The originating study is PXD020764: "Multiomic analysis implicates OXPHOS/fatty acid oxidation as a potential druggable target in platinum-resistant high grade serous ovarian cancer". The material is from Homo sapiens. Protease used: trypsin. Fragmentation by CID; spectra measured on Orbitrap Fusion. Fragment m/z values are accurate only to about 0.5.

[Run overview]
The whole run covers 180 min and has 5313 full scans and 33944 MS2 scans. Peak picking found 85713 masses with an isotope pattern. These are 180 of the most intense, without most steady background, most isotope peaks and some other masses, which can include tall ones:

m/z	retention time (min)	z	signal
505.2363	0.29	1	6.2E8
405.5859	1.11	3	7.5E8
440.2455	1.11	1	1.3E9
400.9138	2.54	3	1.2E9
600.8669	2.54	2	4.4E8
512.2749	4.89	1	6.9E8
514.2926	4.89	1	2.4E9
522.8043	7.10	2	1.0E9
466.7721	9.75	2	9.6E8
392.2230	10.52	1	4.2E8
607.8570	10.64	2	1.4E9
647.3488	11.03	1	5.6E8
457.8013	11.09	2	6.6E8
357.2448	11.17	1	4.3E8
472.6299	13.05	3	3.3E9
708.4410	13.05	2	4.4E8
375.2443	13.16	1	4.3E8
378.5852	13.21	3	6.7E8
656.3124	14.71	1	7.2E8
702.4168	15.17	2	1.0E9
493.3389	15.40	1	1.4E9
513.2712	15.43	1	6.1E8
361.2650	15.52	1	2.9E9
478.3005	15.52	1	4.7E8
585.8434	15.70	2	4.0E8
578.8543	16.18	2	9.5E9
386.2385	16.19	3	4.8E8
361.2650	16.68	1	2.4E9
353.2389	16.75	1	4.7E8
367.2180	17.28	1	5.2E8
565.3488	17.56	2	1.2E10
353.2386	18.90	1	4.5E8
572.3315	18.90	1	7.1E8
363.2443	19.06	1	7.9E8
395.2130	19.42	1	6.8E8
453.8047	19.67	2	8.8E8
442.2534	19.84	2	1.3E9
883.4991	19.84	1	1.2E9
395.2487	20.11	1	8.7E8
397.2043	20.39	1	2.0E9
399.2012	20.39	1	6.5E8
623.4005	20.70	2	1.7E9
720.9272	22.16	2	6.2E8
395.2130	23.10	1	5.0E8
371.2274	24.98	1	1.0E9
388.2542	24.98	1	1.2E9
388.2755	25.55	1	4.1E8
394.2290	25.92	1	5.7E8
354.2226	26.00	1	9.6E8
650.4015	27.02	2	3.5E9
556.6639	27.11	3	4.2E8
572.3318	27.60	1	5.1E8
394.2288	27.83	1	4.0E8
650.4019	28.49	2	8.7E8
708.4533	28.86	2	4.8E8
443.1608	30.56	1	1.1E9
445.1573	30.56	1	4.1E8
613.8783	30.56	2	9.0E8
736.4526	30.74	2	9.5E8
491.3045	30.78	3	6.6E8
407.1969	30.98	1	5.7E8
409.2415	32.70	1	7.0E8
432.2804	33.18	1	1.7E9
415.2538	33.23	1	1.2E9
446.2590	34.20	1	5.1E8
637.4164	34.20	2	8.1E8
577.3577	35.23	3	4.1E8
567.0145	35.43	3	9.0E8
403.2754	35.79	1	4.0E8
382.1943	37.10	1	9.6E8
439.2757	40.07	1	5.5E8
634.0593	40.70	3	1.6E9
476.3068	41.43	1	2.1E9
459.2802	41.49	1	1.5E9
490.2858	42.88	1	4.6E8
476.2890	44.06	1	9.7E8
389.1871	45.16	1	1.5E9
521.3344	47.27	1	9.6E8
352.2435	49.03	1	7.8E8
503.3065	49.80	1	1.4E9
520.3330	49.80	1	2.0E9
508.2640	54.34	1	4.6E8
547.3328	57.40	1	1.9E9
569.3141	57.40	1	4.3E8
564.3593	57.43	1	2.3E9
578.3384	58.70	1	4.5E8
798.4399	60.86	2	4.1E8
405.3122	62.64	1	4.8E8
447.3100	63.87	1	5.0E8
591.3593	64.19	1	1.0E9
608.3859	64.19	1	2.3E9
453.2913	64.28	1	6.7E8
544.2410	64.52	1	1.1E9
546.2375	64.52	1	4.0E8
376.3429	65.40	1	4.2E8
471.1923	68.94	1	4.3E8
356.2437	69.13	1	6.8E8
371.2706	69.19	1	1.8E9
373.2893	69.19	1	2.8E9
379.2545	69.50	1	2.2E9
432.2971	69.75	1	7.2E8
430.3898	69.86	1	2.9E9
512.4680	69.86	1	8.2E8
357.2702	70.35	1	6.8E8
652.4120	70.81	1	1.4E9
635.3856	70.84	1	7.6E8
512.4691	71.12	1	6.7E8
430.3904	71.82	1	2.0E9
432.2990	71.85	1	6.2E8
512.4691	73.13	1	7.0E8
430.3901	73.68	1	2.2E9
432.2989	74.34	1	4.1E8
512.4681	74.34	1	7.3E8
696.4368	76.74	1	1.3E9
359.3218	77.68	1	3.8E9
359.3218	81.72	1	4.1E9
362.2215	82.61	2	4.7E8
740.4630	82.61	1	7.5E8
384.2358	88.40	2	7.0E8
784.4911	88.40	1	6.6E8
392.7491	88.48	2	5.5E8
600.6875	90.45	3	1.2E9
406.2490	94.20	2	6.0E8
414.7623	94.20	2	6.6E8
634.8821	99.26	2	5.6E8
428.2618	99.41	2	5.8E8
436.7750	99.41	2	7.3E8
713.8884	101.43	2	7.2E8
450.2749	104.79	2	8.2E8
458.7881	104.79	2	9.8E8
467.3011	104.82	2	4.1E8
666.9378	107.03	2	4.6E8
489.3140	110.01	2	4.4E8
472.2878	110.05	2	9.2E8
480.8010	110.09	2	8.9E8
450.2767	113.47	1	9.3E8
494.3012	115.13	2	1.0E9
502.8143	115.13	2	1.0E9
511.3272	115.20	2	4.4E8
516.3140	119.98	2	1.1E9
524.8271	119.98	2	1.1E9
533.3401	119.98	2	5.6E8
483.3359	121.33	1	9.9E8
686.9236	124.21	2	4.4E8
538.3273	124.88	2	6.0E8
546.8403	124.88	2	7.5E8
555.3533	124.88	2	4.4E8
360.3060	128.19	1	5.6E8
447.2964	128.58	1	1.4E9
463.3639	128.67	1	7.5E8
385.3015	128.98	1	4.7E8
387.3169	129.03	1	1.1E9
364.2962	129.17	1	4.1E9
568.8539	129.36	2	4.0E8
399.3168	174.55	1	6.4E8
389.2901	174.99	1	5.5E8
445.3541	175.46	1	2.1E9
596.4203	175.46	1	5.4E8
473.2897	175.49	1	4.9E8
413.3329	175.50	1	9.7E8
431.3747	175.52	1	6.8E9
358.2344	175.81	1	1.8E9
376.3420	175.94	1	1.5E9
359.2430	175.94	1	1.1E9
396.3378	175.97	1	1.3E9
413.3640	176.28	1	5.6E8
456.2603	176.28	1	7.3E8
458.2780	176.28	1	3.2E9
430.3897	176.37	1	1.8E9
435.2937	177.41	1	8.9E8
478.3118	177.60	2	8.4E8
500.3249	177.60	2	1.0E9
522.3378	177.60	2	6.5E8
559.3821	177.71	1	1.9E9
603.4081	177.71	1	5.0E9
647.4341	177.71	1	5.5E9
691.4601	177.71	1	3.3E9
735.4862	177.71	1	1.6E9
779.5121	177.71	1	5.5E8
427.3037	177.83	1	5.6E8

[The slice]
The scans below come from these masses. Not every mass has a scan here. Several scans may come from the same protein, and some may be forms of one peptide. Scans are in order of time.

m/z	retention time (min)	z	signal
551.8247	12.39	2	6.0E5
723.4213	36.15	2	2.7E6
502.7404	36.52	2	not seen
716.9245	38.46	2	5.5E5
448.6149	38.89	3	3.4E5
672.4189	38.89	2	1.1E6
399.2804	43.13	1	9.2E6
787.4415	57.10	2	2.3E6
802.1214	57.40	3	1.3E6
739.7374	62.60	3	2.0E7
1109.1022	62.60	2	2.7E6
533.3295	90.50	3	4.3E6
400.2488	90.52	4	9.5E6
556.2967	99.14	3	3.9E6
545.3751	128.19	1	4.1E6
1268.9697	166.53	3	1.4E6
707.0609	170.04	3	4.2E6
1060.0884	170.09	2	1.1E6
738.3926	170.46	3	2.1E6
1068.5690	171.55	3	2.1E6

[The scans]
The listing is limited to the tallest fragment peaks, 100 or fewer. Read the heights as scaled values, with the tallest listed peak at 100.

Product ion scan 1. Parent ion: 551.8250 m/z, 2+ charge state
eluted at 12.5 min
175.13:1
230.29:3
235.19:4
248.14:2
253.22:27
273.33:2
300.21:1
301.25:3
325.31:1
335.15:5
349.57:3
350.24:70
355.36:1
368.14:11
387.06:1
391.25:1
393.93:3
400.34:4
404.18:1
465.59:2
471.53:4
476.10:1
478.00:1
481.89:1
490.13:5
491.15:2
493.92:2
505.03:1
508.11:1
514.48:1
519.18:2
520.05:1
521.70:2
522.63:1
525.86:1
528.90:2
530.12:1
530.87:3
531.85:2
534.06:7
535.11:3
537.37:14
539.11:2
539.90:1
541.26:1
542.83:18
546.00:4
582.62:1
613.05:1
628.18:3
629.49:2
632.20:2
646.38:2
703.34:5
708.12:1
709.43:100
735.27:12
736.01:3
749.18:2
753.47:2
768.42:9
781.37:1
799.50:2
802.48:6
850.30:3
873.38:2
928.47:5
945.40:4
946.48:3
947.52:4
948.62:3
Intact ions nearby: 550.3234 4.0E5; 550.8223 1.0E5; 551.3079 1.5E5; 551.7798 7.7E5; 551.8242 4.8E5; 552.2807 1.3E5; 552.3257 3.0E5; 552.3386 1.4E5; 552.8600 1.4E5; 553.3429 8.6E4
Peaks accounted for: 703.34 y(6), 802.48 y(7), 301.25 b(1), 400.34 b(2), 471.53 b(3), 928.47 b(7), 542.83 precursor-H2O++
Putative IDs:
1) [TMT6plex]-AVAASK[Acetyl]ER	90%
Protein: Histone H1.4 (H1-4, P10412) (or a close relative)

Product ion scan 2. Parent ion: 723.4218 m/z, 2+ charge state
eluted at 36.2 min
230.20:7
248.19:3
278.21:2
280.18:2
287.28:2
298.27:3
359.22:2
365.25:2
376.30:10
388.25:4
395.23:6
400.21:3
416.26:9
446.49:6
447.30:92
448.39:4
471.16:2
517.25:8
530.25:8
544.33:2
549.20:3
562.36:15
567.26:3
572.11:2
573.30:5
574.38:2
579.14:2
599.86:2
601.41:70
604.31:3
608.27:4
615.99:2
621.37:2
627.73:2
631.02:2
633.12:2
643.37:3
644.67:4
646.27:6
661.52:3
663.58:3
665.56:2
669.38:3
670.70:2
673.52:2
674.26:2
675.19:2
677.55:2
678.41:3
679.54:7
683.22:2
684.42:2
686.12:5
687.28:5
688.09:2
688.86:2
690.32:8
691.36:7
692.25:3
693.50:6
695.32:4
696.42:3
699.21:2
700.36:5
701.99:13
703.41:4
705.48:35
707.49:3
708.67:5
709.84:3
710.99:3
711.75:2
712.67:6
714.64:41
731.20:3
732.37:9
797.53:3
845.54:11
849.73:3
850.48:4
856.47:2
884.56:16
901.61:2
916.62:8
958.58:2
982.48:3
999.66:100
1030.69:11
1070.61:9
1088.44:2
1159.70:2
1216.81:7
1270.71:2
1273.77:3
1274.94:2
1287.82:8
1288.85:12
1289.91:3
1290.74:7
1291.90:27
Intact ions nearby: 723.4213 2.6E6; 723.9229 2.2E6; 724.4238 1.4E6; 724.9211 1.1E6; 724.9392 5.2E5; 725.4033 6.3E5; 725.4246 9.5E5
Peaks accounted for: 376.30 y(1), 447.30 y(2), 562.36 y(3), 732.37 y(4), 845.54 y(5), 916.62 y(6), 1030.69 y(7), 287.28 b(1), 416.26 b(2), 530.25 b(3), 601.41 b(4), 884.56 b(6), 999.66 b(7), 1070.61 b(8), 982.48 b(7)-NH3, 388.25 a(2), 714.64 precursor-H2O++, 448.39 y(2) isotope
Putative IDs:
1) [TMT6plex]-GENALK[Acetyl]DAK[TMT6plex]	99%
Protein: Keratin, type II cytoskeletal 1 (KRT1, P04264) (or a close relative), a common contaminant

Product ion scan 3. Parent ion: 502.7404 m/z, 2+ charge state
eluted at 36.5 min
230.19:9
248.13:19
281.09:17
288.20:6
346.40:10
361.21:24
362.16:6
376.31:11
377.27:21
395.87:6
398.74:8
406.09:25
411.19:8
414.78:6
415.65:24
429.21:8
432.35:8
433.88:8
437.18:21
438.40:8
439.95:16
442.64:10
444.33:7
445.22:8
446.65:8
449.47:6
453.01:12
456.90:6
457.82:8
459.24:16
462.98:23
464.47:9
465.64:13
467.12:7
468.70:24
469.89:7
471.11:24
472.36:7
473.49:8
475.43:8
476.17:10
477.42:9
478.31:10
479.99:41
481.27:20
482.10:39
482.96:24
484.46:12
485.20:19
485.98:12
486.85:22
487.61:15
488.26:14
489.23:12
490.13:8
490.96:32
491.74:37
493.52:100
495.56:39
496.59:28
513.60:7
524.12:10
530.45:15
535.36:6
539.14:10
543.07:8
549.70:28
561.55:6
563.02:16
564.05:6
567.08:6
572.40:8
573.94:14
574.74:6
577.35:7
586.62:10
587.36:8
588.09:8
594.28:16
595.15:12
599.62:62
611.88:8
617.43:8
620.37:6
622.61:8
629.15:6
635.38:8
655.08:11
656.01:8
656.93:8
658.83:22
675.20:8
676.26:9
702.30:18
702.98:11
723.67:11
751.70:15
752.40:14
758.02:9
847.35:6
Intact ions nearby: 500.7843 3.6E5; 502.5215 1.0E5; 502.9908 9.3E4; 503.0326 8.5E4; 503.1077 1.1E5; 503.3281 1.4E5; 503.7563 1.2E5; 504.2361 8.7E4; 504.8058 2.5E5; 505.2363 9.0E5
Peaks accounted for: nothing assigned
Putative IDs: unknown

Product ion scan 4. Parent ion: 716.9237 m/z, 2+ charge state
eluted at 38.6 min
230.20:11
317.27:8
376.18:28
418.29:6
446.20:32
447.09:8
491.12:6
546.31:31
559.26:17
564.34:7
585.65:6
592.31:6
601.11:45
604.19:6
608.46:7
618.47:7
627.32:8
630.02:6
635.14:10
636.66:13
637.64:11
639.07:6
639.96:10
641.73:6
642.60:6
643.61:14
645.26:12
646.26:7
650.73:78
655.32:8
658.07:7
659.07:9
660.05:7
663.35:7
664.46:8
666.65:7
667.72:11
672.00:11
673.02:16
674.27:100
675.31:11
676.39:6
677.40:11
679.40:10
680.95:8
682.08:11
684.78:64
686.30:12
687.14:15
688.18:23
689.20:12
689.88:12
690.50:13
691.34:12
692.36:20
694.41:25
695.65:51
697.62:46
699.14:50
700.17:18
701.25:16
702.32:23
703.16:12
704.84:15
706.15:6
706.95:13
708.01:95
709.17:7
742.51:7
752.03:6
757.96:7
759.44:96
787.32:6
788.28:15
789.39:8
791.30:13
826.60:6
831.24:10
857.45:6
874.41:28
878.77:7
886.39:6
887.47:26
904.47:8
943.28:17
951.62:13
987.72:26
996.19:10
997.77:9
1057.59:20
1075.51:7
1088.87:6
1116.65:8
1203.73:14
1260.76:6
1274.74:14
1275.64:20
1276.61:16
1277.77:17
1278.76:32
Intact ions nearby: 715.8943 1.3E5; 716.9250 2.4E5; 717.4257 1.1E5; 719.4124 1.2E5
Peaks accounted for: 376.18 y(1), 546.31 y(2), 645.26 y(3), 759.44 y(4), 874.41 y(5), 1116.65 y(7), 317.27 b(1), 446.20 b(2), 559.26 b(3), 674.27 b(4), 788.28 b(5), 887.47 b(6), 1057.59 b(7), 627.32 y(3)-H2O, 742.51 y(4)-NH3, 857.45 y(5)-NH3, 418.29 a(2), 708.01 precursor-H2O++, 447.09 b(2) isotope, 675.31 b(4) isotope, 789.39 b(5) isotope
Putative IDs:
1) [TMT6plex]-SEIDNVK[Acetyl]K[TMT6plex]	99%
Protein: Keratin, type II cytoskeletal 1 (KRT1, P04264) (or a close relative), a common contaminant

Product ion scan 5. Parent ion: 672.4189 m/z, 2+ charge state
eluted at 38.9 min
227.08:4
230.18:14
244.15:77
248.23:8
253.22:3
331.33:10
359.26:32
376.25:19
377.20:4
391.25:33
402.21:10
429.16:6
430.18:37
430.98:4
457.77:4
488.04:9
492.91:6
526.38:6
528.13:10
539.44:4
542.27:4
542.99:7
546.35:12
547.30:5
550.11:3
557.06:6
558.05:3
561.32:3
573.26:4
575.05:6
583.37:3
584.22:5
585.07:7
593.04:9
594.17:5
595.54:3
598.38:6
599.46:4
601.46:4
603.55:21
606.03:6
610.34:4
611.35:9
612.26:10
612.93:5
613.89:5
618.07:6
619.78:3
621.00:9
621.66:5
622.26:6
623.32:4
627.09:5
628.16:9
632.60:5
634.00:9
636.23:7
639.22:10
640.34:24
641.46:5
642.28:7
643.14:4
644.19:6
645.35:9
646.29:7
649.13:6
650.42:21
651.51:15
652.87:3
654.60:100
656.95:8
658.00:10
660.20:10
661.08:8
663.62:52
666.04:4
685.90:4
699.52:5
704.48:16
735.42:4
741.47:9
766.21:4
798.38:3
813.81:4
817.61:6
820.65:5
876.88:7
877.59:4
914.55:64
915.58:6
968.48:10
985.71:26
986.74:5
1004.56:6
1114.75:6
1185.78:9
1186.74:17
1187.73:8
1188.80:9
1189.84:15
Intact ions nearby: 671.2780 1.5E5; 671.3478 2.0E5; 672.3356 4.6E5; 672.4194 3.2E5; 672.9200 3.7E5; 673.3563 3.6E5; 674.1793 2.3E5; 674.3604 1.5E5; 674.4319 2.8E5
Peaks accounted for: 376.25 y(1), 546.35 y(2), 603.55 y(3), 704.48 y(4), 914.55 y(6), 985.71 y(7), 359.26 b(1), 430.18 b(2), 640.34 b(4), 741.47 b(5), 798.38 b(6), 968.48 b(7), 622.26 b(4)-H2O, 331.33 a(1), 402.21 a(2), 663.62 precursor-H2O++, 377.20 y(1) isotope, 547.30 y(2) isotope, 641.46 b(4) isotope, 915.58 y(6) isotope, 986.74 y(7) isotope
Putative IDs:
1) [TMT6plex]-EAPLTGK[Acetyl]K[TMT6plex]	99%
Protein: Protein KRI1 homolog (KRI1, Q8N9T8)

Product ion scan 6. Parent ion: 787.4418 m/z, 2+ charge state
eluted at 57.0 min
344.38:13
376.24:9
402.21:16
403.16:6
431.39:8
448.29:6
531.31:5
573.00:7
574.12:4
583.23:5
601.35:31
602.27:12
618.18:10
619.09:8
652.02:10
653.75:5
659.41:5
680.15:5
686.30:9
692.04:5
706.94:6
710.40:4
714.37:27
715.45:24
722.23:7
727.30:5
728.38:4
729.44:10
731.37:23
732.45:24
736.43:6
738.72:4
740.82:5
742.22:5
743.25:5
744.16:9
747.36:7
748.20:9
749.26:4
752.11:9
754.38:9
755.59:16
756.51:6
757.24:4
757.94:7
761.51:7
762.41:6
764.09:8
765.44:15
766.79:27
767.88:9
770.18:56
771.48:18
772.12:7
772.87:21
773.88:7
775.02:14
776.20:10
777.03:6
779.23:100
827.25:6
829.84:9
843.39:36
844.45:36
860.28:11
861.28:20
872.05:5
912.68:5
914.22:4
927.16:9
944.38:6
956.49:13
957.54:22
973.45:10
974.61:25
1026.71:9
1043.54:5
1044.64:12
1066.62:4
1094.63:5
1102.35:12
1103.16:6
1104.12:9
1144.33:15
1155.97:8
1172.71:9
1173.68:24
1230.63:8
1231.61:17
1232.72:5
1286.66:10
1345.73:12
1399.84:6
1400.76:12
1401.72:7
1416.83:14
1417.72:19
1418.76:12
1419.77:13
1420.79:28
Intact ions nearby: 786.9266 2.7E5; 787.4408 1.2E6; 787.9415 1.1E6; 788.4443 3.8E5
Peaks accounted for: 402.21 y(3), 531.31 y(4), 618.18 y(5), 731.37 y(6), 860.28 y(7), 973.45 y(8), 1230.63 y(10), 601.35 b(3), 714.37 b(4), 843.39 b(5), 956.49 b(6), 1043.54 b(7), 1172.71 b(8), 1399.84 b(10), 583.23 b(3)-H2O, 779.23 precursor-NH3++, 602.27 b(3) isotope
Putative IDs:
1) [TMT6plex]-NSK[Acetyl]IEISELNR	99%
Protein: Keratin, type II cytoskeletal 1 (KRT1, P04264) (or a close relative), a common contaminant

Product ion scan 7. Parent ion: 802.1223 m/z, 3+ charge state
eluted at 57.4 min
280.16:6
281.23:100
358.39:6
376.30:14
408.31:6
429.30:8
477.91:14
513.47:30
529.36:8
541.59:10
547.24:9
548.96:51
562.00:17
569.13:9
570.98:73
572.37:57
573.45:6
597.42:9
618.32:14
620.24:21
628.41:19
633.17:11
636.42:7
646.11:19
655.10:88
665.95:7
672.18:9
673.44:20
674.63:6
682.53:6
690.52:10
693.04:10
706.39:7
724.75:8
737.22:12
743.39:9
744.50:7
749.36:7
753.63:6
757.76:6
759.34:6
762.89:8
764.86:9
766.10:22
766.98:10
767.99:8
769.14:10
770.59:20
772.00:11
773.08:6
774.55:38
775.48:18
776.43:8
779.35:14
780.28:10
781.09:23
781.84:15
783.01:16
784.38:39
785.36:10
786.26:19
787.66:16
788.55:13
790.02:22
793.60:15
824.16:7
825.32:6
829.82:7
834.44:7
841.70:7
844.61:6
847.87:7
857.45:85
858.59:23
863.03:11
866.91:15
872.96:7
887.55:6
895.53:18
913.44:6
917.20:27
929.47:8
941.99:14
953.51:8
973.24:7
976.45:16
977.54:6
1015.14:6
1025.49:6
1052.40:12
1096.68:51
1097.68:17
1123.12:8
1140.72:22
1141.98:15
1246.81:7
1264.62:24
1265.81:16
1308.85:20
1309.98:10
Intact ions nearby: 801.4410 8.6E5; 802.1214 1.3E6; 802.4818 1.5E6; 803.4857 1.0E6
Peaks accounted for: 376.30 y(1), 572.37 y(3), 673.44 y(4), 1140.72 y(8), 570.98 y(8)++, 1308.85 y(10), 655.10 y(10)++, 690.52 y(11)++, 774.55 y(13)++, 929.47 y(17)++, 547.24 b(3), 618.32 b(4), 857.45 b(7), 1025.49 b(9), 1096.68 b(10), 548.96 b(10)++, 597.42 b(11)++, 1264.62 b(12), 633.17 b(12)++, 866.91 b(16)++, 917.20 b(17)++, 1015.14 b(19)++, 573.45 y(3) isotope, 674.63 y(4) isotope, 858.59 b(7) isotope, 1097.68 b(10) isotope, 1265.81 b(12) isotope, 1309.98 y(10) isotope
Putative IDs:
1) [TMT6plex]-SETAPAAPAAPAPAEK[Acetyl]TPVK[TMT6plex]	99%
Protein: Histone H1.4 (H1-4, P10412)

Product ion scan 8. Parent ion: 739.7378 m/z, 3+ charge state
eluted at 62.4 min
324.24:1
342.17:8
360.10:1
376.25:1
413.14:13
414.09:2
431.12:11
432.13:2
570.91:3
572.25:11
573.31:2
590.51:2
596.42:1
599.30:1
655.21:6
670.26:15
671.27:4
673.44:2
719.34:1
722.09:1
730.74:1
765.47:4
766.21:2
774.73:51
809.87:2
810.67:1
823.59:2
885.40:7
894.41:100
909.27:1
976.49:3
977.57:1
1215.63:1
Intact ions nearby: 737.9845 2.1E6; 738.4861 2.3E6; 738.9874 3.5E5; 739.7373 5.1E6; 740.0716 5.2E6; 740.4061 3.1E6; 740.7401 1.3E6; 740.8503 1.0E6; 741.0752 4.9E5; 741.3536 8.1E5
Compared with scan 7, this peptide measures about 187.15 Da lighter. Shared peaks include scan 7's y(1), y(3), y(4), y(8)++ and y(13)++. Shifted by that mass, divided by the ion's charge: that scan's b(3) to 360.10, b(4) to 431.12, b(7) to 670.26, b(17)++ to 823.59.
Peaks accounted for: 376.25 y(1), 572.25 y(3), 673.44 y(4), 570.91 y(8)++, 774.73 y(13)++, 809.87 y(14)++, 894.41 y(16)++, 360.10 b(3), 431.12 b(4), 670.26 b(7), 823.59 b(17)++, 765.47 y(13)-H2O++, 342.17 b(3)-H2O, 413.14 b(4)-H2O, 414.09 b(4)-H2O isotope, 432.13 b(4) isotope, 573.31 y(3) isotope, 671.27 b(7) isotope
Putative IDs:
1) [Acetyl]-SETAPAAPAAPAPAEK[Acetyl]TPVK[TMT6plex]	90%
Protein: Histone H1.4 (H1-4, P10412)

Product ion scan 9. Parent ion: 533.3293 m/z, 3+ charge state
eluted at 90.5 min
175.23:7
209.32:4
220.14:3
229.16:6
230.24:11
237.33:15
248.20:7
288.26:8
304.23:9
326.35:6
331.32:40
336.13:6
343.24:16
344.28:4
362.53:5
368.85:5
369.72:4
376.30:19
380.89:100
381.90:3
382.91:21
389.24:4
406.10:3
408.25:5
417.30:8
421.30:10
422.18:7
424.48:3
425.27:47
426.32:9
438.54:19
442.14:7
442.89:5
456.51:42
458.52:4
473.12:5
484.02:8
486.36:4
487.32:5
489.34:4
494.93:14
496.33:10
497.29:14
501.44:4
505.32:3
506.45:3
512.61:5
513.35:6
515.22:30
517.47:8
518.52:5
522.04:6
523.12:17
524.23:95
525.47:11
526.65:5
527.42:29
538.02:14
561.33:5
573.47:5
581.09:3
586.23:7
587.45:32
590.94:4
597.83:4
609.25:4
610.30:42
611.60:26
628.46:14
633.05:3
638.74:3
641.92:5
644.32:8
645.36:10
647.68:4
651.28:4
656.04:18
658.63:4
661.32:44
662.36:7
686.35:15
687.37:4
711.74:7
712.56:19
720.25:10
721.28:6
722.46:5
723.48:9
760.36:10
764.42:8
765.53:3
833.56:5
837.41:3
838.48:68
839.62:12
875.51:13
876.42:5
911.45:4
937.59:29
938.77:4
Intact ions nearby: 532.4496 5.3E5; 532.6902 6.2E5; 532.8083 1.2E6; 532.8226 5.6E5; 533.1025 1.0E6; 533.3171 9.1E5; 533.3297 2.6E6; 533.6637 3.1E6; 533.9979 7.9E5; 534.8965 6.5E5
Peaks accounted for: 288.26 y(2), 425.27 y(3), 524.23 y(4), 661.32 y(5), 331.32 y(5)++, 760.36 y(6), 380.89 y(6)++, 875.51 y(7), 438.54 y(7)++, 494.93 y(8)++, 628.46 y(11)++, 343.24 b(1), 497.29 b(3), 610.30 b(4), 723.48 b(5), 838.48 b(6), 937.59 b(7), 538.02 b(8)++, 587.45 b(9)++, 656.04 b(10)++, 712.56 b(11)++, 644.32 y(5)-NH3, 527.42 precursor-H2O+++, 426.32 y(3) isotope, 662.36 y(5) isotope, 839.62 b(6) isotope, 876.42 y(7) isotope, 938.77 b(7) isotope
Putative IDs:
1) [TMT6plex]-LPGLIDVHVHLR	99%
Protein: Multifunctional protein CAD (CAD, P27708)

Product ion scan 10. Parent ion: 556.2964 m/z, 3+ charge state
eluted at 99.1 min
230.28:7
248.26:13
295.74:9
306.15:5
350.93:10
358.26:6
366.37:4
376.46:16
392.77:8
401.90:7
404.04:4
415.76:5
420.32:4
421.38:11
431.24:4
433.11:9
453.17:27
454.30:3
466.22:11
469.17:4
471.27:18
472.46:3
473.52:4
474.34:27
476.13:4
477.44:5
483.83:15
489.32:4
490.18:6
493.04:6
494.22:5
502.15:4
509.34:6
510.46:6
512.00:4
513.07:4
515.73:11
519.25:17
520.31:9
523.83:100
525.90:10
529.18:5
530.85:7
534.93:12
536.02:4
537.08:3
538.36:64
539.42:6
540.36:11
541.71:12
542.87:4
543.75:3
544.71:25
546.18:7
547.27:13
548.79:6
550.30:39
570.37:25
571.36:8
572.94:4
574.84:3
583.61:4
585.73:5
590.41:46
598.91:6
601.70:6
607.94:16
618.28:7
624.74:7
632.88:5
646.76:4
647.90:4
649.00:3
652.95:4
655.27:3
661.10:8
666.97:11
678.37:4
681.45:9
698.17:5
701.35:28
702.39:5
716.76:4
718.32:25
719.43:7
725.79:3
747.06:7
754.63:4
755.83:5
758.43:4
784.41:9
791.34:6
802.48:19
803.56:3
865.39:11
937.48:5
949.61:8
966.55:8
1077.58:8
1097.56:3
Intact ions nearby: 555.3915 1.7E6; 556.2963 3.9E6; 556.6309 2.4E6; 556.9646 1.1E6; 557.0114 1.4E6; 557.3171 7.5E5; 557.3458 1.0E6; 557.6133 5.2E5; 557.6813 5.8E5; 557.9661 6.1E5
Peaks accounted for: 306.15 y(2), 453.17 y(3), 590.41 y(4), 295.74 y(4)++, 718.32 y(5), 865.39 y(6), 433.11 y(6)++, 483.83 y(7)++, 1097.56 y(8), 655.27 y(10)++, 358.26 b(1), 471.27 b(2), 570.37 b(3), 701.35 b(4), 802.48 b(5), 949.61 b(6), 1077.58 b(7), 607.94 b(8)++, 681.45 b(9)++, 540.36 y(8)-H2O++, 784.41 b(5)-H2O, 392.77 b(5)-H2O++, 466.22 b(6)-H2O++, 550.30 precursor-H2O+++, 472.46 b(2) isotope, 571.36 b(3) isotope, 702.39 b(4) isotope, 719.43 y(5) isotope, 803.56 b(5) isotope
Putative IDs:
1) [TMT6plex]-QLVMTFQHFMR	99%
Protein: Histone-lysine N-methyltransferase SMYD3 (SMYD3, Q9H7B4)

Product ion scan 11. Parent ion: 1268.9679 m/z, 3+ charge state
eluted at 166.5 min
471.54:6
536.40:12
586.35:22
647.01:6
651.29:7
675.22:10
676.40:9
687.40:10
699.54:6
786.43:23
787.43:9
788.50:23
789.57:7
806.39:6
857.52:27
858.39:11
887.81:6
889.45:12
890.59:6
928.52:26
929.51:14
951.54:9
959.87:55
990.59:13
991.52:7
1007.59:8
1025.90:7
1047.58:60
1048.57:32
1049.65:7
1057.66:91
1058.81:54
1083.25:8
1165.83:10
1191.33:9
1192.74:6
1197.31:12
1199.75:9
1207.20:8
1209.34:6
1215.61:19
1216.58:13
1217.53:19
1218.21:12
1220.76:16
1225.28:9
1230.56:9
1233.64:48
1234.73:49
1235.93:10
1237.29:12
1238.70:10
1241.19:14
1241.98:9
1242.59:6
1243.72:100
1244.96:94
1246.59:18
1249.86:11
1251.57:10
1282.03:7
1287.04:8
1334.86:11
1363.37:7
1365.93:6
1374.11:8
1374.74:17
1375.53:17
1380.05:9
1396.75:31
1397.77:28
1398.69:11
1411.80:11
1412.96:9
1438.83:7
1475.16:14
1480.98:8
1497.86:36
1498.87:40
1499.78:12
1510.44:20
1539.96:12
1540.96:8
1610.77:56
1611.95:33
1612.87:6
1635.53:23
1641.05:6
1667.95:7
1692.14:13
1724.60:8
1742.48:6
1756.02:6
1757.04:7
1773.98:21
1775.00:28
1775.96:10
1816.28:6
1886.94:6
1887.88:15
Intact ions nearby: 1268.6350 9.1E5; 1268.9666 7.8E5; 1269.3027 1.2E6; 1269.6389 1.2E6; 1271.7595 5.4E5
Peaks accounted for: 536.40 y(4), 651.29 y(5), 788.50 y(6), 889.45 y(7), 990.59 y(8), 1047.58 y(9), 1233.64 y(10), 1396.75 y(11), 1497.86 y(12), 1610.77 y(13), 1773.98 y(14), 1886.94 y(15), 1025.90 y(16)++, 1083.25 y(17)++, 1374.74 y(22)++, 1475.16 y(24)++, 1510.44 y(25)++, 1667.95 y(28)++, 1724.60 y(29)++, 471.54 b(2), 586.35 b(3), 687.40 b(4), 786.43 b(5), 857.52 b(6), 928.52 b(7), 1057.66 b(8), 1243.72 b(9), 1411.80 b(11), 1539.96 b(12), 1641.05 b(13), 1756.02 b(14), 1287.04 b(20)++, 1380.05 b(21)++, 1635.53 b(26)++, 1692.14 b(27)++, 1742.48 b(28)++, 1215.61 y(10)-H2O, 1365.93 y(22)-H2O++, 959.87 y(23)+++ or b(15)++, 1007.59 b(16)-H2O++ or y(25)+++, 787.43 b(5) isotope, 789.57 y(6) isotope, 858.39 b(6) isotope, 890.59 y(7) isotope, 929.51 b(7) isotope, 991.52 y(8) isotope, 1048.57 y(9) isotope, 1058.81 b(8) isotope, 1216.58 y(10)-H2O isotope, 1397.77 y(11) isotope, 1412.96 b(11) isotope, 1498.87 y(12) isotope, 1540.96 b(12) isotope, 1611.95 y(13) isotope, 1757.04 b(14) isotope, 1775.00 y(14) isotope
Putative IDs:
1) [TMT6plex]-QIDTVAAEWPAQTN[Deamidated]YLYLTYWGTTHDLTFR	50%
2) [TMT6plex]-QIDTVAAEWPAQ[Deamidated]TNYLYLTYWGTTHDLTFR	30%
Protein: Multifunctional protein CAD (CAD, P27708), if the peptide is right

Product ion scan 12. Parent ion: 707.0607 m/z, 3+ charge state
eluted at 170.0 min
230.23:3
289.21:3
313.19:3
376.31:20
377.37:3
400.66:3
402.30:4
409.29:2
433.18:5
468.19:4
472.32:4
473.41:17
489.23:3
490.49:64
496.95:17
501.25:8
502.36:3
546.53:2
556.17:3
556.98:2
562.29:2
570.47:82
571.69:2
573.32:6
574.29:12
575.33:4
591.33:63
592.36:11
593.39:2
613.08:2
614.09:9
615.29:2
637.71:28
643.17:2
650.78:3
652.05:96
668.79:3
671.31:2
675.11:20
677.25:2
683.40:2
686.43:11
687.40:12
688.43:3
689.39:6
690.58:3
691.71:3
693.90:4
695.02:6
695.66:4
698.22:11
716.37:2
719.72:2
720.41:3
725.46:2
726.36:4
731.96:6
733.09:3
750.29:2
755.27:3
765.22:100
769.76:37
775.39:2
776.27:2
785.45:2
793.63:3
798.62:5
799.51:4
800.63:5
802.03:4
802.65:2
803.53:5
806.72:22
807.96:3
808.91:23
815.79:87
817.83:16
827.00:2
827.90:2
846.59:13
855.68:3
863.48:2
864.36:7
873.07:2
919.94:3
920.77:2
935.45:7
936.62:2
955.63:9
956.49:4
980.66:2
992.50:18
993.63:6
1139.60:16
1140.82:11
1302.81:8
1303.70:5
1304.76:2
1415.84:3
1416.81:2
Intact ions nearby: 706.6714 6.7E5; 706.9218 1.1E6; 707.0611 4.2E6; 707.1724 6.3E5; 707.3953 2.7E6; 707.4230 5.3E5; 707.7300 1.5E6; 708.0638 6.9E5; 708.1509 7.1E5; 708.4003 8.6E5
Peaks accounted for: 376.31 y(1), 490.49 y(2), 591.33 y(3), 980.66 y(6), 693.90 y(10)++, 935.45 b(6), 992.50 b(7), 496.95 b(7)++, 1139.60 b(8), 570.47 b(8)++, 1302.81 b(9), 652.05 b(9)++, 1415.84 b(10), 765.22 b(11)++, 815.79 b(12)++, 472.32 y(2)-H2O, 473.41 y(2)-NH3, 574.29 y(3)-NH3, 686.43 y(4)-H2O, 687.40 y(4)-NH3, 716.37 b(4)-NH3, 806.72 b(12)-H2O++, 377.37 y(1) isotope, 575.33 y(3)-NH3 isotope, 592.36 y(3) isotope, 688.43 y(4)-NH3 isotope, 936.62 b(6) isotope, 993.63 b(7) isotope, 1303.70 b(9) isotope, 1416.81 b(10) isotope
Putative IDs:
1) [TMT6plex]-LNEFMAGFYIITNK[TMT6plex]	99%
Protein: Structural maintenance of chromosomes protein 4 (SMC4, Q9NTJ3)

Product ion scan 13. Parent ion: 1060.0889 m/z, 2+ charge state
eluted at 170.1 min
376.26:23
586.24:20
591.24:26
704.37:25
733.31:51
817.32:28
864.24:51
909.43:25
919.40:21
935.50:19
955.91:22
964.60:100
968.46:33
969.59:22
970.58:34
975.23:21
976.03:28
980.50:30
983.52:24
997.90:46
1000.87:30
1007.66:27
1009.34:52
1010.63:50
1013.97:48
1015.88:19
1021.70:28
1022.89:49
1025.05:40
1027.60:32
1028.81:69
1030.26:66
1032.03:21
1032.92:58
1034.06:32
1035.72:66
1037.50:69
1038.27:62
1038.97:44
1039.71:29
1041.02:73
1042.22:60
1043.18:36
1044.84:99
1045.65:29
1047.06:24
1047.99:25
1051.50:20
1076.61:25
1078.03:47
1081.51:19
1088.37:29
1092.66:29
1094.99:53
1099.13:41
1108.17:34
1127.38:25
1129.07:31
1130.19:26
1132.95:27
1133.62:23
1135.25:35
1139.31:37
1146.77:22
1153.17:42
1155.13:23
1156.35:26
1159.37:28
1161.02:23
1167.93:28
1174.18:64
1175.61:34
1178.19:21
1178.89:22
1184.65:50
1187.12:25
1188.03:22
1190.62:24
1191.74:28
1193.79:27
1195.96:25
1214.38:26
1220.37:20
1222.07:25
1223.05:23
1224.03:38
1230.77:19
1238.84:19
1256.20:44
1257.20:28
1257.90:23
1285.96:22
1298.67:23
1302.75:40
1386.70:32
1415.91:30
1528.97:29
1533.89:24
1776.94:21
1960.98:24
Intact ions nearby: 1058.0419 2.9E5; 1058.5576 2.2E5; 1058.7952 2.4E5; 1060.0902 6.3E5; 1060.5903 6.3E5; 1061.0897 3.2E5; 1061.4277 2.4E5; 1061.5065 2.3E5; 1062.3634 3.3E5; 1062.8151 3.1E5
Same neutral mass as scan 12, in a different charge state and at about the same time. Recurring here: scan 12's b(6), b(9), y(1), y(3) and y(6).
Peaks accounted for: 376.26 y(1), 591.24 y(3), 704.37 y(4), 817.32 y(5), 980.50 y(6), 1127.38 y(7), 1184.65 y(8), 1386.70 y(10), 1533.89 y(11), 1776.94 y(13), 586.24 b(3), 733.31 b(4), 864.24 b(5), 935.50 b(6), 1302.75 b(9)
Putative IDs:
1) [TMT6plex]-LNEFMAGFYIITNK[TMT6plex]	99%
Protein: Structural maintenance of chromosomes protein 4 (SMC4, Q9NTJ3)

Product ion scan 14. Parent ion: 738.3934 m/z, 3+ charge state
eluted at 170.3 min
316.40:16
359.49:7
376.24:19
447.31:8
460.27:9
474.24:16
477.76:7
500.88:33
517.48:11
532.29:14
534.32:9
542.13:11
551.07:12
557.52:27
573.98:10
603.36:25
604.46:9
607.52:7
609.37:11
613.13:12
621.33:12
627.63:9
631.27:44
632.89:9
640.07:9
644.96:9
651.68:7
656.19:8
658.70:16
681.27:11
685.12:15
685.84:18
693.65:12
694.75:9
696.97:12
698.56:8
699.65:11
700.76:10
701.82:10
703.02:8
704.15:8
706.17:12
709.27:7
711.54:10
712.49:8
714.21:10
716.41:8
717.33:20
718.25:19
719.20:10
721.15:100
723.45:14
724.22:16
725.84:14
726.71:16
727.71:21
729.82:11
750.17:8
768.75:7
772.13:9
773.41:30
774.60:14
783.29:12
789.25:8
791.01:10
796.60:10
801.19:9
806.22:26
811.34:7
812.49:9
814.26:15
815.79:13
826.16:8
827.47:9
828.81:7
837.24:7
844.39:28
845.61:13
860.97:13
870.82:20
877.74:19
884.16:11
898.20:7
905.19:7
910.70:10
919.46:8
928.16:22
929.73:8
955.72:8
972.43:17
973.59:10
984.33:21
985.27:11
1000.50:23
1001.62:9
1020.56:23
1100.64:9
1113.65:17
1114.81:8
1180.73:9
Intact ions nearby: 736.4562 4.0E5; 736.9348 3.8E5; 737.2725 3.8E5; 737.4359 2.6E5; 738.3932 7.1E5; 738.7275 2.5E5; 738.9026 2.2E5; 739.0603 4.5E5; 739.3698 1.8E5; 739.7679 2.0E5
Peaks accounted for: 474.24 y(4), 603.36 y(5), 773.41 y(6), 844.39 y(7), 972.43 y(8), 1100.64 y(9), 551.07 y(9)++, 607.52 y(10)++, 1000.50 b(7), 500.88 b(7)++, 1113.65 b(8), 557.52 b(8)++, 621.33 b(9)++, 721.15 b(11)++, 806.22 b(12)++, 928.16 b(14)++, 477.76 y(8)-H2O++, 604.46 y(5) isotope, 774.60 y(6) isotope, 973.59 y(8) isotope, 1001.62 b(7) isotope, 1114.81 b(8) isotope
Putative IDs:
1) [TMT6plex]-LNDLEDALQQAK[Acetyl]EDLAR	99%
Protein: Keratin, type II cytoskeletal 1 (KRT1, P04264) (or a close relative), a common contaminant

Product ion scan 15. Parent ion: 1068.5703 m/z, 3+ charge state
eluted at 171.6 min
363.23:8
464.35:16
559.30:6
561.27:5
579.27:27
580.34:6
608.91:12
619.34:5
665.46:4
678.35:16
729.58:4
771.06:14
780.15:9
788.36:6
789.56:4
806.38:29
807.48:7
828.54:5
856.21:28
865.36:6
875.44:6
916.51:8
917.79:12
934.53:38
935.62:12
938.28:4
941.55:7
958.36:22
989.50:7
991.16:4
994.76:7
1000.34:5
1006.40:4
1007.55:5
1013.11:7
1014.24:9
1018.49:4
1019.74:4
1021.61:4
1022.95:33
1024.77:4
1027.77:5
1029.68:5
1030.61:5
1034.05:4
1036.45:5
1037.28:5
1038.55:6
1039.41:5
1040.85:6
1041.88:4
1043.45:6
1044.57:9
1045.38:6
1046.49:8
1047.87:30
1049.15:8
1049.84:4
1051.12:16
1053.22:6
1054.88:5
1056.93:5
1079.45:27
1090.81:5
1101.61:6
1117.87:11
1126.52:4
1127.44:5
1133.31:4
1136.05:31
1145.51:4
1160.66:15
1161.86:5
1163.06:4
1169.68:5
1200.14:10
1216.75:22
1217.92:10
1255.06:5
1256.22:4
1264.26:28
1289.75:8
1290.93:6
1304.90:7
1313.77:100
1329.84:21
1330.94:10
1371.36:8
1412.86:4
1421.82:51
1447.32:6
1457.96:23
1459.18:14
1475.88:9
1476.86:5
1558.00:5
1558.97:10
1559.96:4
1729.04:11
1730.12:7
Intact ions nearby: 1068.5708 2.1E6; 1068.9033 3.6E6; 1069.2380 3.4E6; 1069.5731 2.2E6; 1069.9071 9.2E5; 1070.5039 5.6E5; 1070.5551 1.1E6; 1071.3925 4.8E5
Peaks accounted for: 363.23 y(3), 464.35 y(4), 579.27 y(5), 678.35 y(6), 806.38 y(7), 934.53 y(8), 1047.87 y(9), 1160.66 y(10), 1289.75 y(11), 1475.88 y(12), 938.28 y(15)++, 994.76 y(16)++, 619.34 b(3), 875.44 b(5), 989.50 b(6), 1117.87 b(7), 1216.75 b(8), 608.91 b(8)++, 1329.84 b(9), 1457.96 b(10), 1558.97 b(11), 780.15 b(11)++, 1729.04 b(12), 958.36 b(13)++, 1022.95 b(14)++, 1079.45 b(15)++, 1136.05 b(16)++, 1200.14 b(17)++, 561.27 y(5)-H2O, 916.51 y(8)-H2O, 1029.68 y(9)-H2O, 856.21 b(12)-H2O++, 580.34 y(5) isotope, 807.48 y(7) isotope, 935.62 y(8) isotope, 1161.86 y(10) isotope, 1217.92 b(8) isotope, 1290.93 y(11) isotope, 1330.94 b(9) isotope, 1476.86 y(12) isotope, 1559.96 b(11) isotope, 1730.12 b(12) isotope
Putative IDs:
1) [TMT6plex]-FLEQQNQVLQTK[Acetyl]WELLQQVDTSTR	99%
Protein: Keratin, type II cytoskeletal 1 (KRT1, P04264) (or a close relative), a common contaminant

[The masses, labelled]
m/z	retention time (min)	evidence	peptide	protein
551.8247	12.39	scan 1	[TMT6plex]-AVAASK[Acetyl]ER	H1-4 (or a close relative)
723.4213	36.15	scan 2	[TMT6plex]-GENALK[Acetyl]DAK[TMT6plex]	KRT1 (or a close relative), a contaminant
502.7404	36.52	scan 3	unassigned	-
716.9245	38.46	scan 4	[TMT6plex]-SEIDNVK[Acetyl]K[TMT6plex]	KRT1 (or a close relative), a contaminant
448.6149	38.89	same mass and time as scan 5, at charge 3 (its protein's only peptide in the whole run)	[TMT6plex]-EAPLTGK[Acetyl]K[TMT6plex]	KRI1 (rests on one peptide)
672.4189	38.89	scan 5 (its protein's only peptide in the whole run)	[TMT6plex]-EAPLTGK[Acetyl]K[TMT6plex]	KRI1 (rests on one peptide)
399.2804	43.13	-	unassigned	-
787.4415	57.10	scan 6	[TMT6plex]-NSK[Acetyl]IEISELNR	KRT1 (or a close relative), a contaminant
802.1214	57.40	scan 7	[TMT6plex]-SETAPAAPAAPAPAEK[Acetyl]TPVK[TMT6plex]	H1-4
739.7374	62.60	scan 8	[Acetyl]-SETAPAAPAAPAPAEK[Acetyl]TPVK[TMT6plex]	H1-4
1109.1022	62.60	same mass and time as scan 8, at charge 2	[Acetyl]-SETAPAAPAAPAPAEK[Acetyl]TPVK[TMT6plex]	H1-4
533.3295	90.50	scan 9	[TMT6plex]-LPGLIDVHVHLR	CAD
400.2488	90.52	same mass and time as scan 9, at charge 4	[TMT6plex]-LPGLIDVHVHLR	CAD
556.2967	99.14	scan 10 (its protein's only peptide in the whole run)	[TMT6plex]-QLVMTFQHFMR	SMYD3 (rests on one peptide)
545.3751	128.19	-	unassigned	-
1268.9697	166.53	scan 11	[TMT6plex]-QIDTVAAEWPAQTN[Deamidated]YLYLTYWGTTHDLTFR (uncertain)	CAD, if the peptide is right
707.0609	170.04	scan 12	[TMT6plex]-LNEFMAGFYIITNK[TMT6plex]	SMC4
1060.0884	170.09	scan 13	[TMT6plex]-LNEFMAGFYIITNK[TMT6plex]	SMC4
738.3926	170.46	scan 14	[TMT6plex]-LNDLEDALQQAK[Acetyl]EDLAR	KRT1 (or a close relative), a contaminant
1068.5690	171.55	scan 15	[TMT6plex]-FLEQQNQVLQTK[Acetyl]WELLQQVDTSTR	KRT1 (or a close relative), a contaminant

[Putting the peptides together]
- Scans 1, 7 and 8: 2 peptides of Histone H1.4 (H1-4, P10412). These scans cover residues 2-21 and 47-54 of its 219 residues. 1 of the peptides could also come from a close relative.
- Scans 2, 4, 6, 14 and 15: 5 peptides of Keratin, type II cytoskeletal 1 (KRT1, P04264), a common contaminant. These scans cover residues 200-223, 393-403, 410-417, 433-441 and 444-460 of its 644 residues.